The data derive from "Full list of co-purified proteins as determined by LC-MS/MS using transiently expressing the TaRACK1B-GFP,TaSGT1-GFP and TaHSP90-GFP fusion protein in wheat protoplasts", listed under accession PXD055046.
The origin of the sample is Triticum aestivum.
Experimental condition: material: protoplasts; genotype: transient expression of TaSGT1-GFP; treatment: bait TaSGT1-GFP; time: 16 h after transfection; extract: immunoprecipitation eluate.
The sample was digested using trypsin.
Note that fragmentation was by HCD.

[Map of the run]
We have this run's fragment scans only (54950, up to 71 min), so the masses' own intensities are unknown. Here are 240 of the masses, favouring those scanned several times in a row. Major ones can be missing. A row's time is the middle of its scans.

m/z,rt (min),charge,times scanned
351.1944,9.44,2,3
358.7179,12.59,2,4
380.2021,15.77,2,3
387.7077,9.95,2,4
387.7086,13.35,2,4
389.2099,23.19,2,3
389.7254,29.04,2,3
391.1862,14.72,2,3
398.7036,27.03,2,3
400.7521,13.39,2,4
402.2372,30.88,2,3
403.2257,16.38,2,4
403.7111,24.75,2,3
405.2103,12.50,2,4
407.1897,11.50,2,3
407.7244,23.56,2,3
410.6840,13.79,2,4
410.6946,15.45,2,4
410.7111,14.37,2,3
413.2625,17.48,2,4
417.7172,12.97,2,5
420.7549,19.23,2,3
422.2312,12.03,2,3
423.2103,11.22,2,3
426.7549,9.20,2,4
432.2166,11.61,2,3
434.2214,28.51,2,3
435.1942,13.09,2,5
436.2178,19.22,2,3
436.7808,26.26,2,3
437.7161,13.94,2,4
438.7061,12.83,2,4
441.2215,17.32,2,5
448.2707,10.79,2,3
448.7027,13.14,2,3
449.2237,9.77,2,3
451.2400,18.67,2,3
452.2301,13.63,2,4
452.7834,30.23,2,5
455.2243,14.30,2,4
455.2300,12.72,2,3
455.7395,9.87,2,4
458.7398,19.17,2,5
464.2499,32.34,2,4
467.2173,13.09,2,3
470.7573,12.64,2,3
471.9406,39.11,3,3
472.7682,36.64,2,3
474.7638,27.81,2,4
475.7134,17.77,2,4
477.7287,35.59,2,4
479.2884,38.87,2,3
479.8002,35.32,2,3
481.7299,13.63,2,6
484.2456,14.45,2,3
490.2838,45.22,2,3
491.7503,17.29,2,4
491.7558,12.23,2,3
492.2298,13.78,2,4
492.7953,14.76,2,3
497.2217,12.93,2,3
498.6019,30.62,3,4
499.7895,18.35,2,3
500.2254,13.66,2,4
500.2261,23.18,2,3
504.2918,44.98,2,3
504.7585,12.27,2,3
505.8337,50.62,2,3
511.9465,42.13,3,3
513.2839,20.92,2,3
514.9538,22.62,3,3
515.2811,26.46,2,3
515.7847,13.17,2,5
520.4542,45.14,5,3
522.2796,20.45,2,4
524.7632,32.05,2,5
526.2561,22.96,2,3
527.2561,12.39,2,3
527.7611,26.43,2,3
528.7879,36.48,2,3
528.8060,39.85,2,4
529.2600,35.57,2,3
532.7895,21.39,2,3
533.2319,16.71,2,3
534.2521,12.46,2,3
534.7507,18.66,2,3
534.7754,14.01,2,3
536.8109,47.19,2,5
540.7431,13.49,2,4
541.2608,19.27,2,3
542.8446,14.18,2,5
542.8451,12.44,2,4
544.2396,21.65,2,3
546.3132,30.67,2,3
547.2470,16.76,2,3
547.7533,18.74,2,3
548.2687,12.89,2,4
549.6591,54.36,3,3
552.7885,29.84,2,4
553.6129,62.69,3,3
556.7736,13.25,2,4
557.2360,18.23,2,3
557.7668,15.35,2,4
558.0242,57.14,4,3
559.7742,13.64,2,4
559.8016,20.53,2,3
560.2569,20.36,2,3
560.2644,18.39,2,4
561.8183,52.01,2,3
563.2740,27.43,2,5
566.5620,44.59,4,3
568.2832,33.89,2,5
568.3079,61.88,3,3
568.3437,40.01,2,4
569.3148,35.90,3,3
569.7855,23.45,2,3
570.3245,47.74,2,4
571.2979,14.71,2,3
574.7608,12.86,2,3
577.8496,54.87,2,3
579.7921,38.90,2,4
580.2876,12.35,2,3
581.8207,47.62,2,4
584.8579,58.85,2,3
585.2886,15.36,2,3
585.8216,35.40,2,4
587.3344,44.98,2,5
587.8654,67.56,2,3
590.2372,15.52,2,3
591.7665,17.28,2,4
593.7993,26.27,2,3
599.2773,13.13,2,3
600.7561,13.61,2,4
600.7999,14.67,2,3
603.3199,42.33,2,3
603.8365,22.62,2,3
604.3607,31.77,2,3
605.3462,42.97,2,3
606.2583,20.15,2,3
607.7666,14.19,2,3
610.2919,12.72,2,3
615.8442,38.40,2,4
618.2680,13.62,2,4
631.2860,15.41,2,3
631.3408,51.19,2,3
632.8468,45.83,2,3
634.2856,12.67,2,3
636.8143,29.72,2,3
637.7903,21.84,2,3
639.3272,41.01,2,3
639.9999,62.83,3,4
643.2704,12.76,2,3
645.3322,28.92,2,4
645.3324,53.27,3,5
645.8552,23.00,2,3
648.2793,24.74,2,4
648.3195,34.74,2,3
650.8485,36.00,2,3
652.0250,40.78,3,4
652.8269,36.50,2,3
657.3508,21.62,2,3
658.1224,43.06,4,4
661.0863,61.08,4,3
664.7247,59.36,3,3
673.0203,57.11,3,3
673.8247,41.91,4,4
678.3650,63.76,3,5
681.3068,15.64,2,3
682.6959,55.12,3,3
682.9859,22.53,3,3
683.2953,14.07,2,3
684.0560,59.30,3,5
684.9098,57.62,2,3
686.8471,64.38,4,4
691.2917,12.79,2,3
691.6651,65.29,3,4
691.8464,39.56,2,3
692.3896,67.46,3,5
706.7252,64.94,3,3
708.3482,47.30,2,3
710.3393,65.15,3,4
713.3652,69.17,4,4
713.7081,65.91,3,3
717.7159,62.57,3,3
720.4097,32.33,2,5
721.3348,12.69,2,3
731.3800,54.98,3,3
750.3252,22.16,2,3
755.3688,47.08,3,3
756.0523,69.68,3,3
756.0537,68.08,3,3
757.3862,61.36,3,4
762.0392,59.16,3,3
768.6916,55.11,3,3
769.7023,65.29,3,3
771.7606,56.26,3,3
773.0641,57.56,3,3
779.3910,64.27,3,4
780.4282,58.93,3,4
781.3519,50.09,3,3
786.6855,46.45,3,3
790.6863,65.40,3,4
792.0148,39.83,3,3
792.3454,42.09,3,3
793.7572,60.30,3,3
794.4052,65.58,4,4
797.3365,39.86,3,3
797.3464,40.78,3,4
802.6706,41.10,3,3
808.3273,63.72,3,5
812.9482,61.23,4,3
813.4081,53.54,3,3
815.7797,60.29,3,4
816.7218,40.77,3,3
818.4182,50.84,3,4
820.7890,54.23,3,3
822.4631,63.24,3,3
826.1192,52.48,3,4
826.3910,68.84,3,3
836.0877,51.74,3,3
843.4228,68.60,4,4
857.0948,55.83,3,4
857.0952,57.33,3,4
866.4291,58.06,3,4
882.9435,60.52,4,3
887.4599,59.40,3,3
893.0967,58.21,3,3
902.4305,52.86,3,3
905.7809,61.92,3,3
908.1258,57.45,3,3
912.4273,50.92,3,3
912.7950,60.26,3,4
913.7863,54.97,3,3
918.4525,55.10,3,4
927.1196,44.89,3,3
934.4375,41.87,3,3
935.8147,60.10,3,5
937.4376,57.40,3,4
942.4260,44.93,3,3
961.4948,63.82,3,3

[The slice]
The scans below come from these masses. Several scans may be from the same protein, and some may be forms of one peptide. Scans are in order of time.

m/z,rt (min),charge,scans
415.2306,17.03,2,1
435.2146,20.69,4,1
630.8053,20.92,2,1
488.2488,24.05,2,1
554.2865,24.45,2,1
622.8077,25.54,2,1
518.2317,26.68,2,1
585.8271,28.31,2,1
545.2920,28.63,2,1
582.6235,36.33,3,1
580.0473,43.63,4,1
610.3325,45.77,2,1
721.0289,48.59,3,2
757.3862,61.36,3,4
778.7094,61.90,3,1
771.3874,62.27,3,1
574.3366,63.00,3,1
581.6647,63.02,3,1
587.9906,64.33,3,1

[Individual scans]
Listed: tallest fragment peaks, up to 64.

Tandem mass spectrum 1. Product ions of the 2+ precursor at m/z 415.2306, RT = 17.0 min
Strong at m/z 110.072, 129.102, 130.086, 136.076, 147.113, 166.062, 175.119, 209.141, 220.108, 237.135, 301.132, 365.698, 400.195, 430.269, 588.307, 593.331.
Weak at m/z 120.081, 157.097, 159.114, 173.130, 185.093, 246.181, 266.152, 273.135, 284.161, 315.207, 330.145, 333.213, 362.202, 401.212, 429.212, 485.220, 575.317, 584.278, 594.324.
Peptide matches: {"VHYPSVK": 0.99}
Ion assignments:
110.072: imm. H
129.102: y1-H2O
130.086: y1-NH3
136.076: imm. Y
147.113: y1
157.097: internal-PS-CO
185.093: internal-PS
209.141: a2
237.135: b2
246.181: y2
266.152: internal-PSV-H2O
273.135: internal-HY-CO
284.161: internal-PSV
301.132: internal-HY
315.207: y3-H2O
333.213: y3
365.698: y6++
400.195: b3
430.269: y4
575.317: y5-H2O
584.278: b5
593.331: y5

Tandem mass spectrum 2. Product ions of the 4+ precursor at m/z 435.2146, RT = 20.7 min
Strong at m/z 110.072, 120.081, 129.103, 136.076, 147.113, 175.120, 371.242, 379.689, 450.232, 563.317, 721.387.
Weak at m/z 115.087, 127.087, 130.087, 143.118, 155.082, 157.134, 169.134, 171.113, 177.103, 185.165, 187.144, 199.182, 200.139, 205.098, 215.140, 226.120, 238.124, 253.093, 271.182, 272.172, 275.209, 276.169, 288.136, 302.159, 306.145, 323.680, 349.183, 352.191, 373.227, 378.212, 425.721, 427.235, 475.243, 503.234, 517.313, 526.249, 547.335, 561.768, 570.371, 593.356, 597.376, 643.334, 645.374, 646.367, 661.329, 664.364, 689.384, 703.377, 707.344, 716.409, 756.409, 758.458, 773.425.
Peptide matches: {"HDLHIAAYGEGNERR": 0.90}
Ion assignments:
110.072: imm. H
136.076: imm. Y
175.120: y1
253.093: b2
475.243: a4
503.234: b4
526.249: y9++
561.768: y10++

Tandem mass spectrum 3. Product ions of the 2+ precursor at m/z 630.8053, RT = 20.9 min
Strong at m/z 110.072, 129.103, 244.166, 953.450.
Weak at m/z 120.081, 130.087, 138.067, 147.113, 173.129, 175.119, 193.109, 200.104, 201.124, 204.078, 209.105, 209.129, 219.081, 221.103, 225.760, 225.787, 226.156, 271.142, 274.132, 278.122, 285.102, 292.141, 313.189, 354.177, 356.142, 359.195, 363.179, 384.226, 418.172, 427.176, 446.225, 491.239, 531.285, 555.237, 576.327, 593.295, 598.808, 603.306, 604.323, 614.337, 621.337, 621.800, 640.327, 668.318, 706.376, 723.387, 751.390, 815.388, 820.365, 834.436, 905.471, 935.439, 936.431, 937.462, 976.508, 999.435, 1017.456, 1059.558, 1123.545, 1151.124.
Peptide matches: {"HM(ox)AAQIFSDPK": 0.99}
Ion assignments:
110.072: imm. H
120.081: imm. F
129.103: y1-H2O
130.087: y1-NH3
147.113: y1
200.104: internal-AQ
219.081: internal-M(ox)A
221.103: b2-CH4SO
226.156: y2-H2O
244.166: y2
271.142: internal-AAQ
278.122: b5++
285.102: b2
292.141: b3-CH4SO
313.189: internal-AQI
356.142: b3
359.195: y3
363.179: b4-CH4SO
384.226: internal-AAQI
427.176: b4
446.225: y4
491.239: b5-CH4SO
555.237: b5
593.295: y5
598.808: precursor-CH4SO++
604.323: b6-CH4SO
621.800: precursor-H2O++
640.327: a6
668.318: b6
706.376: y6
751.390: b7-CH4SO
815.388: b7
834.436: y7
905.471: y8
953.450: b9-CH4SO
976.508: y9
999.435: b9-H2O
1017.456: b9
1123.545: y10

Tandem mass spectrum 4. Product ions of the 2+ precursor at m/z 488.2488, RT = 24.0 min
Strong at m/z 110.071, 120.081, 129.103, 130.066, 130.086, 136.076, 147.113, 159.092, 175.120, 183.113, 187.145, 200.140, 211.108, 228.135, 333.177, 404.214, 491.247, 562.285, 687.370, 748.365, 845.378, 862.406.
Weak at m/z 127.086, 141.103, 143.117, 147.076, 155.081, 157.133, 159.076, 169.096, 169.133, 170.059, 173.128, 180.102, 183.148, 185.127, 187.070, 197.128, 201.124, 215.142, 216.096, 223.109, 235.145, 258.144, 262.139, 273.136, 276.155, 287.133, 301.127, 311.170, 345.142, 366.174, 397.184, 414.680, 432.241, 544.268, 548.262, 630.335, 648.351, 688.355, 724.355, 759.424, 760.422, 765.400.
Peptide matches: {"LNWASAGEK": 0.99}
Ion assignments:
129.103: y1-H2O
130.086: y1-NH3
147.113: y1
159.076: internal-AS
159.092: imm. W
187.070: internal-GE
200.140: a2
211.108: b2-NH3
216.096: internal-SAG
228.135: b2
258.144: y2-H2O
273.136: y6-NH3++
276.155: y2
287.133: internal-ASAG
333.177: y3
345.142: internal-SAGE
366.174: y7-NH3++
397.184: b3-NH3
404.214: y4
491.247: y5
544.268: y6-H2O
562.285: y6
748.365: y7
845.378: y8-NH3
862.406: y8

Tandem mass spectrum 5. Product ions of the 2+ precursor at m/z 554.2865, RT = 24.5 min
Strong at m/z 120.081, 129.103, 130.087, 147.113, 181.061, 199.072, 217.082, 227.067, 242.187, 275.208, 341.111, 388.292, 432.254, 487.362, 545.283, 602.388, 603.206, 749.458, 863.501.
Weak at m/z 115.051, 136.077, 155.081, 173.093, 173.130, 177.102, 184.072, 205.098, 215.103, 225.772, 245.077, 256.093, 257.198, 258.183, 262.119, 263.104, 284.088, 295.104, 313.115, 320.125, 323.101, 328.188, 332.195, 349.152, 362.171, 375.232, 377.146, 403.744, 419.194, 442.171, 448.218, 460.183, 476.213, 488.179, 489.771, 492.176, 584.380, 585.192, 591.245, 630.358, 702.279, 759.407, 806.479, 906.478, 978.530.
Peptide matches: {"EDGGFDVIKK": 0.99}
Ion assignments:
115.051: internal-GG
120.081: imm. F
129.103: y1-H2O
130.087: y1-NH3
147.113: y1
177.102: internal-GF-CO
205.098: internal-GF
215.103: internal-DV
217.082: a2
227.067: b2-H2O
242.187: internal-IK
245.077: b2
257.198: y2-H2O
258.183: y2-NH3
262.119: internal-GGF
263.104: internal-FD
275.208: y2
284.088: b3-H2O
320.125: internal-GFD
328.188: internal-DVI
341.111: b4-H2O
362.171: internal-FDV
375.232: y6++
377.146: internal-DGGF
388.292: y3
403.744: y7++
419.194: internal-GFDV
432.254: y8++
487.362: y4
488.179: b5-H2O
489.771: y9++
545.283: precursor-H2O++
584.380: y5-H2O
602.388: y5
603.206: b6-H2O
702.279: b7-H2O
749.458: y6
806.479: y7
863.501: y8
978.530: y9

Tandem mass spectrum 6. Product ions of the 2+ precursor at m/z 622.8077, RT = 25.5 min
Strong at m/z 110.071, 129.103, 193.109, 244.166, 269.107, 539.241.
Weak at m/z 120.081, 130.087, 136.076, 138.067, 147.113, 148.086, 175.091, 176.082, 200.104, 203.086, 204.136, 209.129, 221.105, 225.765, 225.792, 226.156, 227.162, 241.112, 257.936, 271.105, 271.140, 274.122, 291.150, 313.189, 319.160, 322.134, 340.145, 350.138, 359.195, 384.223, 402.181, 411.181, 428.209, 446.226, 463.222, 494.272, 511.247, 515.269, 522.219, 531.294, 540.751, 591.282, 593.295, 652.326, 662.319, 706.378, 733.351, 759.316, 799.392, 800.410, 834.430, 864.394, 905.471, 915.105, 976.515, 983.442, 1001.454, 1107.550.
Compared with scan 3, this peptide measures about 16.00 Da lighter. Shared peaks include scan 3's y2, y3, y4, y5, y6, y7, y8 and y9. Shifted by that mass: that scan's b2 to 269.107, b3 to 340.145, b4 to 411.181, b5 to 539.241, b6 to 652.326.
Peptide matches: {"HMAAQIFSDPK": 0.99}
Ion assignments:
110.071: imm. H
120.081: imm. F
129.103: y1-H2O
130.087: y1-NH3
147.113: y1
175.091: internal-MA-CO
200.104: internal-AQ
203.086: internal-MA
226.156: y2-H2O
241.112: a2
244.166: y2
269.107: b2
271.140: internal-AAQ
274.122: internal-MAA
313.189: internal-AQI
322.134: b3-H2O
340.145: b3
350.138: internal-FSD
359.195: y3
384.223: internal-AAQI
402.181: internal-MAAQ
411.181: b4
428.209: y4-H2O
446.226: y4
463.222: internal-IFSD
511.247: a5
522.219: b5-NH3
539.241: b5
540.751: b10-H2O++
593.295: y5
652.326: b6
706.378: y6
799.392: b7
834.430: y7
905.471: y8
976.515: y9
983.442: b9-H2O
1001.454: b9
1107.550: y10

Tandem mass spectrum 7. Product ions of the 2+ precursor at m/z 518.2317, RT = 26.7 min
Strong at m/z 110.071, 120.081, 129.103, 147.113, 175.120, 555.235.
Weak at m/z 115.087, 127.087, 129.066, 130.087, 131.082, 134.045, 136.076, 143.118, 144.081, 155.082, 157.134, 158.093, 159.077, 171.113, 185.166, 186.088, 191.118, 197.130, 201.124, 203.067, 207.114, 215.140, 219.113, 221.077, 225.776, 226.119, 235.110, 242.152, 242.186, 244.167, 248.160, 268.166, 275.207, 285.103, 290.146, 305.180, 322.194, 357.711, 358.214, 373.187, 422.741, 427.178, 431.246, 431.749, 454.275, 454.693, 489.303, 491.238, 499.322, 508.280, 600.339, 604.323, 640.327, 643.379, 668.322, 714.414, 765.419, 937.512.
Relative to scan 3, this peptide measures about 225.15 Da lighter. Shared peaks include scan 3's b2, b4, b5 and b6. Shifted by that mass: scan 3's y3 to 134.045 (y1 here), y4 to 221.077 (y2 here).
Peptide matches: {"HM(ox)AAQIFSD": 0.85, "another sequence or form": 0.15}
Ion assignments:
110.071: imm. H
120.081: imm. F
134.045: y1
203.067: y2-H2O
221.077: y2
285.103: b2
427.178: b4
491.238: b5-CH4SO
555.235: b5
604.323: b6-CH4SO
640.327: a6
668.322: b6

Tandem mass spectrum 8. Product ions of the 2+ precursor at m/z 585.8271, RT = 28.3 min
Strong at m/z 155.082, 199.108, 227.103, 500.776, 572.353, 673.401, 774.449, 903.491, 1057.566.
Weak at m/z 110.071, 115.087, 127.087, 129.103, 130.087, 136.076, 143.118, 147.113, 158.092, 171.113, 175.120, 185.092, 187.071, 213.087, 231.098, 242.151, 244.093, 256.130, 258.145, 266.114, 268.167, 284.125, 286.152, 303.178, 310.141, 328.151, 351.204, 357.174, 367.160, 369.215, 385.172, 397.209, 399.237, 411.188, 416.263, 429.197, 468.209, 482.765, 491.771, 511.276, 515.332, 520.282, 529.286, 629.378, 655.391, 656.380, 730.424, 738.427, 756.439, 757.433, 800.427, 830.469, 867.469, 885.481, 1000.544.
Peptide matches: {"LGPETTGVIQR": 0.99}
Ion assignments:
127.087: internal-GP-CO
143.118: a2
155.082: internal-GP
158.092: y1-NH3
171.113: b2
175.120: y1
199.108: internal-PE-CO
213.087: internal-ET-H2O
227.103: internal-PE
231.098: internal-ET
242.151: internal-IQ
258.145: internal-TGV
266.114: internal-GPE-H2O
268.167: b3
284.125: internal-GPE
286.152: y2-NH3
303.178: y2
310.141: internal-PET-H2O
328.151: internal-PET
369.215: a4
385.172: internal-GPET
397.209: b4
399.237: y3-NH3
416.263: y3
429.197: internal-PETT
491.771: y9-H2O++
500.776: y9++
515.332: y4
520.282: y10-H2O++
529.286: y10++
572.353: y5
655.391: y6-H2O
656.380: y6-NH3
673.401: y6
756.439: y7-H2O
774.449: y7
885.481: y8-H2O
903.491: y8
1000.544: y9
1057.566: y10

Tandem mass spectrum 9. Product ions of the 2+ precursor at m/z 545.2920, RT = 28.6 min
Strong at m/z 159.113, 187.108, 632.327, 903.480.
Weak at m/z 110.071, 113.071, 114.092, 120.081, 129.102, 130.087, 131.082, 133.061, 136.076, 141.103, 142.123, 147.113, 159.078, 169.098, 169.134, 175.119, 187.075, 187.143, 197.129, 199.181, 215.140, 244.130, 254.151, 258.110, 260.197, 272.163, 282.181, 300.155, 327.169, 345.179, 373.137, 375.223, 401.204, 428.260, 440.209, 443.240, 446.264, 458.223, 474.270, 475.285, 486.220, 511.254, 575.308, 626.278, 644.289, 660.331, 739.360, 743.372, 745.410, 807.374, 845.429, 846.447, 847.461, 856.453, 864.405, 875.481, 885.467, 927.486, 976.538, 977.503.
Peptide matches: {"SVGTLGEADLK": 0.99}
Ion assignments:
129.102: y1-H2O
130.087: y1-NH3
131.082: internal-GT-CO
147.113: y1
159.078: internal-GT
159.113: a2
169.098: b2-H2O
187.108: b2
187.143: internal-TL-CO
197.129: internal-TL-H2O
215.140: internal-TL
244.130: b3
254.151: internal-GTL-H2O
258.110: internal-GEA
260.197: y2
272.163: internal-GTL
300.155: internal-LGE
327.169: b4-H2O
345.179: b4
373.137: internal-GEAD
375.223: y3
401.204: internal-TLGE
443.240: y9-H2O++
446.264: y4
575.308: y5
632.327: y6
745.410: y7
885.467: y9-H2O
903.480: y9

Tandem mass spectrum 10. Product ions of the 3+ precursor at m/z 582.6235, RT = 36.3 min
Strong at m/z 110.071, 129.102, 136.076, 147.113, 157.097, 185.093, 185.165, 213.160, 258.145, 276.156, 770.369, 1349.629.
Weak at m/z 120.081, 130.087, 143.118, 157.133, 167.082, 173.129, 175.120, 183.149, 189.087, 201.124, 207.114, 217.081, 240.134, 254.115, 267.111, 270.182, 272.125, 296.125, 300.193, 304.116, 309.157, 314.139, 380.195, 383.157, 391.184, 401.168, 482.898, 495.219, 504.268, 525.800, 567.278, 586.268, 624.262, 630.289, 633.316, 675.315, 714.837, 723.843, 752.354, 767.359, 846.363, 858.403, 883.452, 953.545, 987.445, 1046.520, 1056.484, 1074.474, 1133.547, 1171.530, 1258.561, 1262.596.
Peptide matches: {"VLSPSESYIHELDEK": 0.99}
Ion assignments:
110.071: imm. H
129.102: y1-H2O
130.087: y1-NH3
136.076: imm. Y
147.113: y1
157.097: internal-SP-CO
167.082: internal-SP-H2O
173.129: internal-LS-CO
185.093: internal-SP
185.165: a2
189.087: internal-SE-CO
201.124: internal-LS
213.160: b2
217.081: internal-SE
254.115: internal-SPS-H2O
258.145: y2-H2O
267.111: internal-HE
272.125: internal-SPS
276.156: y2
300.193: b3
304.116: internal-SES
380.195: internal-IHE
391.184: y3
401.168: internal-SPSE
482.898: y12+++
495.219: internal-HELD
504.268: y4
567.278: y9++
633.316: y5
675.315: y11++
714.837: y12-H2O++
723.843: y12++
752.354: y6-H2O
767.359: y13++
770.369: y6
883.452: y7
1046.520: y8
1133.547: y9
1262.596: y10
1349.629: y11

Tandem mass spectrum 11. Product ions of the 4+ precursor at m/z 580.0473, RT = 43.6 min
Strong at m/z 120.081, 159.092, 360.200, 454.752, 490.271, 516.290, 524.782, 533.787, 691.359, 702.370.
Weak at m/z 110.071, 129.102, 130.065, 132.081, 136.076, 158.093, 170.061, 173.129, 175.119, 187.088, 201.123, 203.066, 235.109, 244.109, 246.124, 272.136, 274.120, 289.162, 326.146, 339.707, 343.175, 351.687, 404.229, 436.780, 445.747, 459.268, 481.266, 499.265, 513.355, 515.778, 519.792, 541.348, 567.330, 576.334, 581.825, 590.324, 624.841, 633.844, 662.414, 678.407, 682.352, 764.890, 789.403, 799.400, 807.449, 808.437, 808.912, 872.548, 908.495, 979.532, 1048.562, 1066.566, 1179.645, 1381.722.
Peptide matches: {"RLTGLHETASISDFSWGVANR": 0.99}
Ion assignments:
110.071: imm. H
120.081: imm. F
158.093: y1-NH3
159.092: imm. W
173.129: internal-SI-CO
175.119: y1
201.123: internal-SI
203.066: internal-SD
235.109: internal-FS
244.109: internal-WG
246.124: internal-SW-CO
272.136: y2-NH3
274.120: internal-SW
289.162: y2
339.707: b6++
343.175: y3-NH3
351.687: y6++
360.200: y3
404.229: b7++
445.747: b8-H2O++
454.752: b8++
459.268: y4
481.266: b9-H2O++
490.271: b9++
499.265: y5-NH3
513.355: a5
516.290: y5
524.782: b10-H2O++
533.787: b10++
541.348: b5
590.324: b11++
624.841: b12-H2O++
633.844: b12++
678.407: b6
682.352: b13-H2O++
691.359: b13++
702.370: y6
764.890: b14++
789.403: y7
799.400: b15-H2O++
807.449: b7
908.495: b8
979.532: b9
1048.562: b10-H2O
1066.566: b10
1179.645: b11
1381.722: b13

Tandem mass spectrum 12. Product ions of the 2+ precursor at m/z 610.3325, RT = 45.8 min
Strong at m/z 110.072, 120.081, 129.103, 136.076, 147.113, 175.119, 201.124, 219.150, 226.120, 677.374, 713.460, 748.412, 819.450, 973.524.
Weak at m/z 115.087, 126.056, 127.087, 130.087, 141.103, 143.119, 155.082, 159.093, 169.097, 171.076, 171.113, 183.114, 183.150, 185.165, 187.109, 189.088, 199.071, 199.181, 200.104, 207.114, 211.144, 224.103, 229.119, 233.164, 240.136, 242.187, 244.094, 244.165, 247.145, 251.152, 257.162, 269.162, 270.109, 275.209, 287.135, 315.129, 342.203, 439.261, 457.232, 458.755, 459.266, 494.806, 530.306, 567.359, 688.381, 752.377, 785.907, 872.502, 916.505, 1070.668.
Peptide matches: {"VFGPAAFANVAR": 0.99}
Ion assignments:
120.081: imm. F
175.119: y1
219.150: a2
226.120: internal-GPA
240.136: internal-PAA
247.145: b2
458.755: y9++
459.266: y4
530.306: y5
677.374: y6
748.412: y7
819.450: y8
916.505: y9
973.524: y10

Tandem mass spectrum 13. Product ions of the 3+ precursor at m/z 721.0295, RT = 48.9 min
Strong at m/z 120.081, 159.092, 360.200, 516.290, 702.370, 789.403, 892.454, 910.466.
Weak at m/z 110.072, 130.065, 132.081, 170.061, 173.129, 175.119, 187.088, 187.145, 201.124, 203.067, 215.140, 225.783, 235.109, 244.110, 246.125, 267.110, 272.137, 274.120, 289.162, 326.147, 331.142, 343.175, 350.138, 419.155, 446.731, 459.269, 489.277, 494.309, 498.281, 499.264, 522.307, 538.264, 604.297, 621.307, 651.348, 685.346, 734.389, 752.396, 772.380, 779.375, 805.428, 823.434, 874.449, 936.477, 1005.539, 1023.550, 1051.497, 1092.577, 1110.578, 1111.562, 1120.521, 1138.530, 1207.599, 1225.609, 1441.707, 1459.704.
Compared with scan 11, this peptide measures about 156.09 Da lighter. The peaks in common include scan 11's y1, y2, y3, y4, y5, y6 and y7. Moved by the same mass: that scan's b6 to 522.307 (b5 here), b7 to 651.348 (b6 here), b8 to 752.396 (b7 here), b9 to 823.434 (b8 here), b10 to 910.466 (b9 here).
Peptide matches: {"LTGLHETASISDFSWGVANR": 0.99}
Ion assignments:
110.072: imm. H
120.081: imm. F
159.092: imm. W
173.129: internal-SI-CO
175.119: y1
187.145: a2
201.124: internal-SI
203.067: internal-SD
215.140: b2
235.109: internal-FS
244.110: internal-WG
246.125: internal-SW-CO
267.110: internal-HE
272.137: y2-NH3
274.120: internal-SW
289.162: y2
331.142: internal-SWG
343.175: y3-NH3
350.138: internal-SDF
360.200: y3
446.731: b9-H2O++
459.269: y4
494.309: a5
499.264: y5-NH3
516.290: y5
522.307: b5
604.297: b12-H2O++
651.348: b6
685.346: y6-NH3
702.370: y6
734.389: b7-H2O
752.396: b7
772.380: y7-NH3
789.403: y7
805.428: b8-H2O
823.434: b8
892.454: b9-H2O
910.466: b9
936.477: y8
1005.539: b10-H2O
1023.550: b10
1051.497: y9
1092.577: b11-H2O
1110.578: b11
1120.521: y10-H2O
1138.530: y10
1207.599: b12-H2O
1225.609: b12
1441.707: b14-H2O
1459.704: b14

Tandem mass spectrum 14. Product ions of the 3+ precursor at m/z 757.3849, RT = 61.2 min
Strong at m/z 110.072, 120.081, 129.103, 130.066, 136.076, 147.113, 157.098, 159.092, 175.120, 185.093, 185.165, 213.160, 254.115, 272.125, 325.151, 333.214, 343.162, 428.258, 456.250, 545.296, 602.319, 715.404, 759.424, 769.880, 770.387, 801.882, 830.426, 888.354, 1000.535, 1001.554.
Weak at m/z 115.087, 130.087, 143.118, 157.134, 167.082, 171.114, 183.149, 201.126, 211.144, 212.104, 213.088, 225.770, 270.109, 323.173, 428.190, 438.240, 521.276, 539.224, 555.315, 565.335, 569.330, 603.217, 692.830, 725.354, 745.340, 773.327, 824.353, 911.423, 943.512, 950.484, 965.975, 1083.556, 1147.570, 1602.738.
Peptide matches: {"IVPATAIPDGWM(ox)GLDVGPDSIK picked at isotope +2": 0.90}
Ion assignments:
129.103: y1-H2O
130.087: y1-NH3
147.113: y1
159.092: imm. W
185.165: a2
213.160: b2
270.109: internal-PDG
272.125: internal-DVG
715.404: y7
769.880: y15-CH4SO++
770.387: y15-CH4SO++ isotope
801.882: y15++
830.426: y8
943.512: y9
1000.535: y10
1147.570: y11
1602.738: y15

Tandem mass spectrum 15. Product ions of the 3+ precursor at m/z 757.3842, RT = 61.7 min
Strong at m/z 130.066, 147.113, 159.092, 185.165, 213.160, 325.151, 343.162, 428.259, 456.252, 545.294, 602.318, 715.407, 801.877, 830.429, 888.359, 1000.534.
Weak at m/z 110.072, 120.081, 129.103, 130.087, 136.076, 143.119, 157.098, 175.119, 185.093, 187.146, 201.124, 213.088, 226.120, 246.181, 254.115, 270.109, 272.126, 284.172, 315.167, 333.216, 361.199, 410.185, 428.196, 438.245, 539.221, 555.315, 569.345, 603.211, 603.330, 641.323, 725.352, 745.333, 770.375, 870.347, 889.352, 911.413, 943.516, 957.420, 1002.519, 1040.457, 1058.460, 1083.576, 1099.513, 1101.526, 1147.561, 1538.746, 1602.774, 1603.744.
Peptide matches: {"IVPATAIPDGWM(ox)GLDVGPDSIK picked at isotope +2": 0.85, "another sequence or form": 0.15}
Ion assignments:
129.103: y1-H2O
130.087: y1-NH3
147.113: y1
159.092: imm. W
185.165: a2
213.160: b2
270.109: internal-PDG
272.126: internal-DVG
715.407: y7
801.877: y15++
830.429: y8
943.516: y9
1000.534: y10
1083.576: y11-CH4SO
1147.561: y11
1538.746: y15-CH4SO
1602.774: y15

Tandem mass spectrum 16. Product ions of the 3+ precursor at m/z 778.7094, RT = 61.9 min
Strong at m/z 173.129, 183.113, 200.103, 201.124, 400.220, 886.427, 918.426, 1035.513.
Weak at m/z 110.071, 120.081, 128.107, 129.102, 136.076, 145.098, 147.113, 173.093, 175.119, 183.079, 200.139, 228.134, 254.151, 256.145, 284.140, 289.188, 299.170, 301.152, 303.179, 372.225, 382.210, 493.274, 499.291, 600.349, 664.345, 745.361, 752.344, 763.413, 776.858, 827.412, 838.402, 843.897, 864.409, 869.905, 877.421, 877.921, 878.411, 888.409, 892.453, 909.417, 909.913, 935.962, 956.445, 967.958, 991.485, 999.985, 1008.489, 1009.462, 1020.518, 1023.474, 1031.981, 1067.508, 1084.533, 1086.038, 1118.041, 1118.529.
Peptide matches: {"VTAQVPWFGIEQEYTLM(ox)QR plus a sodium ion in place of a proton (+21.982 Da), site not determined": 0.90}
Ion assignments:
120.081: imm. F
136.076: imm. Y
145.098: internal-TA-CO
173.093: internal-TA
173.129: a2
175.119: y1
183.113: b2-H2O
200.103: internal-AQ
200.139: internal-QV-CO
201.124: b2
228.134: internal-QV
254.151: b3-H2O
256.145: internal-PW-CO
284.140: internal-PW
299.170: internal-AQV
301.152: internal-TAQ
303.179: y2
372.225: a4
382.210: b4-H2O
400.220: b4
499.291: b5
600.349: y5-CH4SO
664.345: y5
752.344: internal-PWFGIE(na)
763.413: y6-CH4SO
776.858: y12++
827.412: y6
869.905: y13++
886.427: y14-CH4SO++
892.453: y7-CH4SO
909.417: y14-H2O++
909.913: y14-NH3++
918.426: y14++
935.962: y15-CH4SO++
956.445: y7
967.958: y15++
999.985: y16-CH4SO++
1020.518: y8-CH4SO
1023.474: y16-NH3++
1031.981: y16++
1035.513: y17-CH4SO++
1067.508: y17++
1086.038: y18-CH4SO++
1118.041: y18++

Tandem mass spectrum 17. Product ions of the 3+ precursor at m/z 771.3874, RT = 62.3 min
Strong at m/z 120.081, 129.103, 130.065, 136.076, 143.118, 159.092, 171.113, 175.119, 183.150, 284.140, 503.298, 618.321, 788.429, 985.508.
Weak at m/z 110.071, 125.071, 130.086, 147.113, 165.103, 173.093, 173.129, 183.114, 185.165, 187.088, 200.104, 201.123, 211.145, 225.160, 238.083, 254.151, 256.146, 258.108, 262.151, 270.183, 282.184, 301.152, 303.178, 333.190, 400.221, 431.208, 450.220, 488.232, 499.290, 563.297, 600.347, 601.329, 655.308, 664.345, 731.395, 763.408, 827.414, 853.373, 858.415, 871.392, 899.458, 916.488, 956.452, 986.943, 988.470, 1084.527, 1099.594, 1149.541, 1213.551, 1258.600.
Compared with scan 16, this peptide measures about 21.97 Da lighter. The peaks in common include that scan's b2, b4, b5, y1, y2, y5, y6 and y7.
Peptide matches: {"VTAQVPWFGIEQEYTLM(ox)QR": 0.99}
Ion assignments:
120.081: imm. F
136.076: imm. Y
159.092: imm. W
173.129: a2
175.119: y1
183.114: b2-H2O
201.123: b2
254.151: b3-H2O
301.152: internal-TAQ
303.178: y2
400.221: b4
431.208: internal-PWF
450.220: y3
488.232: internal-PWFG
499.290: b5
563.297: y4
600.347: y5-CH4SO
655.308: y10-NH3++
664.345: y5
763.408: y6-CH4SO
827.414: y6
956.452: y7
1084.527: y8
1099.594: b10
1213.551: y9

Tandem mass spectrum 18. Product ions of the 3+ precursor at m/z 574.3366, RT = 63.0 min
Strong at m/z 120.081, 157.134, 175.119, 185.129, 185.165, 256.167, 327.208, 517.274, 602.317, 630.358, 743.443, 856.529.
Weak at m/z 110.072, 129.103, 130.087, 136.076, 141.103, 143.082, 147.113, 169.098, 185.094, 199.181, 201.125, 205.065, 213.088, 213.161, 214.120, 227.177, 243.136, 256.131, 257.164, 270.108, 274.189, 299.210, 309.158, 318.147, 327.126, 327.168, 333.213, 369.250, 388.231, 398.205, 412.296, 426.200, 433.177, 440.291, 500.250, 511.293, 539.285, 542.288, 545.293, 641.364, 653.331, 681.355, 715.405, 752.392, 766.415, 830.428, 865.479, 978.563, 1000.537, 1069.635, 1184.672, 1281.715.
Peptide matches: {"LAAALPDGGVLLLENVR": 0.99}
Ion assignments:
143.082: internal-AA
157.134: a2
175.119: y1
185.094: internal-PD-CO
185.129: b2
185.165: internal-VL-CO
199.181: internal-LL-CO
213.088: internal-PD
213.161: internal-VL
214.120: internal-NV
227.177: internal-LL
243.136: internal-LE
256.167: b3
257.164: y2-NH3
270.108: internal-PDG
274.189: y2
299.210: a4
327.208: b4
388.231: y3
412.296: a5
426.200: internal-PDGGV
440.291: b5
500.250: y4-NH3
517.274: y4
539.285: internal-PDGGVL
630.358: y5
641.364: y12++
743.443: y6
766.415: b9
856.529: y7
865.479: b10
978.563: b11
1069.635: y10
1184.672: y11
1281.715: y12

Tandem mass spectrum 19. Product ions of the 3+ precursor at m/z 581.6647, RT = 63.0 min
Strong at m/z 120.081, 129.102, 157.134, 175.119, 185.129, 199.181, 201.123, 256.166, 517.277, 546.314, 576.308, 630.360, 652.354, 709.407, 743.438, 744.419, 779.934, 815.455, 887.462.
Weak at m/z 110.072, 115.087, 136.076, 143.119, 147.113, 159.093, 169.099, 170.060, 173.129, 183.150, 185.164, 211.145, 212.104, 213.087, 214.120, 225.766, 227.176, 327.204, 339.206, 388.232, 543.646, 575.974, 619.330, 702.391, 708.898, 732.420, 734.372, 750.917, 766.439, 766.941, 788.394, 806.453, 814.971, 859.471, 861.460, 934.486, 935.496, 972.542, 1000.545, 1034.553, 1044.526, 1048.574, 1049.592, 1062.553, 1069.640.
Relative to scan 18, the neutral mass is about 21.98 Da heavier. The peaks in common include scan 18's b3, b4, y1, y3, y4, y5, y6 and y10. Shifted by that mass, divided by the ion's charge: that scan's b9 to 788.394, b10 to 887.462, b11 to 1000.545, y12++ to 652.354.
Peptide matches: {"LAAALPDGGVLLLENVR and a sodium ion in place of a proton (+21.982 Da), position not fixed by the fragments": 0.90}
Ion assignments:
157.134: a2
175.119: y1
183.150: internal-LP-CO
185.129: b2
199.181: internal-LL-CO
211.145: internal-LP
214.120: internal-NV
227.176: internal-LL
256.166: b3
327.204: b4
388.232: y3
517.277: y4
630.360: y5
652.354: y12++
708.898: y13++
743.438: y6
744.419: y14++
779.934: y15++
788.394: b9
806.453: y16-H2O++
815.455: y16++
859.471: a10
887.462: b10
1000.545: b11
1069.640: y10

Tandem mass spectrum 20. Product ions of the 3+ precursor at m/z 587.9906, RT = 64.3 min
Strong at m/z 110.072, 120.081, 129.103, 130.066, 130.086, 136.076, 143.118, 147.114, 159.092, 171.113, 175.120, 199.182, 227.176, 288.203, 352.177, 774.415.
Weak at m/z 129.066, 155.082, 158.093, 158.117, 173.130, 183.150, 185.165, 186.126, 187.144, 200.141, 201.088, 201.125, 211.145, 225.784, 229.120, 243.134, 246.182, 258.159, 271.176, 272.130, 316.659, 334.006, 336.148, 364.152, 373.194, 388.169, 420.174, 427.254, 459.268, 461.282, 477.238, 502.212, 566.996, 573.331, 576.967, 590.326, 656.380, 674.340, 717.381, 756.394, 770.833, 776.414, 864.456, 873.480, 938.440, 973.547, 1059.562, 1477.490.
Peptide matches: {"IIAEYIWVGGSGIDLR": 0.99}
Ion assignments:
136.076: imm. Y
158.093: y1-NH3
159.092: imm. W
175.120: y1
199.182: a2
227.176: b2
271.176: y2-NH3
288.203: y2
364.152: internal-AEY
427.254: b4
477.238: internal-IAEY
573.331: y5
590.326: b5
717.381: y7
756.394: y8-H2O
774.415: y8
873.480: y9
1059.562: y10

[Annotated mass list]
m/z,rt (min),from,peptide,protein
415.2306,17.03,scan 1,VHYPSVK,RRM domain-containing protein (A0A3B6DKW4)
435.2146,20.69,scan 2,HDLHIAAYGEGNERR,Glutamine synthetase (A0A9R1E6Q3)
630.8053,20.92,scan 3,HM(ox)AAQIFSDPK,Glutamine synthetase (A0A9R1E6Q3)
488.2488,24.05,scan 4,LNWASAGEK,RRM domain-containing protein (A0A3B6DKW4)
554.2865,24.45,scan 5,EDGGFDVIKK,Glutamine synthetase (A0A9R1E6Q3)
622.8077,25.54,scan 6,HMAAQIFSDPK,Glutamine synthetase (A0A9R1E6Q3)
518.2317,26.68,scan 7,HM(ox)AAQIFSD,Glutamine synthetase (A0A9R1E6Q3)
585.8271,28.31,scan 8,LGPETTGVIQR,Glutamine synthetase (A0A9R1E6Q3)
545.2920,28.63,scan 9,SVGTLGEADLK,"Phosphoglycerate kinase, cytosolic (P12783)"
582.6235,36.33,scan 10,VLSPSESYIHELDEK,ATP citrate synthase (A0A9R1KYC5)
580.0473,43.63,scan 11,RLTGLHETASISDFSWGVANR,Glutamine synthetase (A0A9R1E6Q3)
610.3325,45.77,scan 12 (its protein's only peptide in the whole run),VFGPAAFANVAR,glutathione transferase (A0A9R1JJP9) (rests on one peptide)
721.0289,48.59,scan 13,LTGLHETASISDFSWGVANR,Glutamine synthetase (A0A9R1E6Q3)
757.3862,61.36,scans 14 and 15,IVPATAIPDGWM(ox)GLDVGPDSIK picked at isotope +2,"Phosphoglycerate kinase, cytosolic (P12783)"
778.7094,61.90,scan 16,VTAQVPWFGIEQEYTLM(ox)QR + a sodium ion in place of a proton (+21.982 Da) (site open),Glutamine synthetase (A0A9R1E6Q3)
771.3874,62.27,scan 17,VTAQVPWFGIEQEYTLM(ox)QR,Glutamine synthetase (A0A9R1E6Q3)
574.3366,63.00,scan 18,LAAALPDGGVLLLENVR,"Phosphoglycerate kinase, cytosolic (P12783)"
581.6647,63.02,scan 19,LAAALPDGGVLLLENVR with a sodium ion in place of a proton (+21.982 Da); the site is not settled,"Phosphoglycerate kinase, cytosolic (P12783)"
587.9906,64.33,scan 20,IIAEYIWVGGSGIDLR,Glutamine synthetase (A0A9R1E6Q3)

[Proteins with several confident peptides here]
- Scans 1 and 4: 2 peptides of RRM domain-containing protein (LOC123054658, A0A3B6DKW4). These scans cover residues 166-174 and 203-209 of its 436 residues.
- Scans 2, 3, 5, 6, 7, 8, 11, 13, 16, 17 and 20: 9 peptides of Glutamine synthetase (CFC21_019454, A0A9R1E6Q3). These scans cover residues 48-58, 74-89, 163-192, 314-323 and 332-366 of its 427 residues.
- Scans 9, 14, 15, 18 and 19: 3 peptides of Phosphoglycerate kinase, cytosolic (P12783). These scans cover residues 6-16, 106-122 and 285-306 of its 401 residues.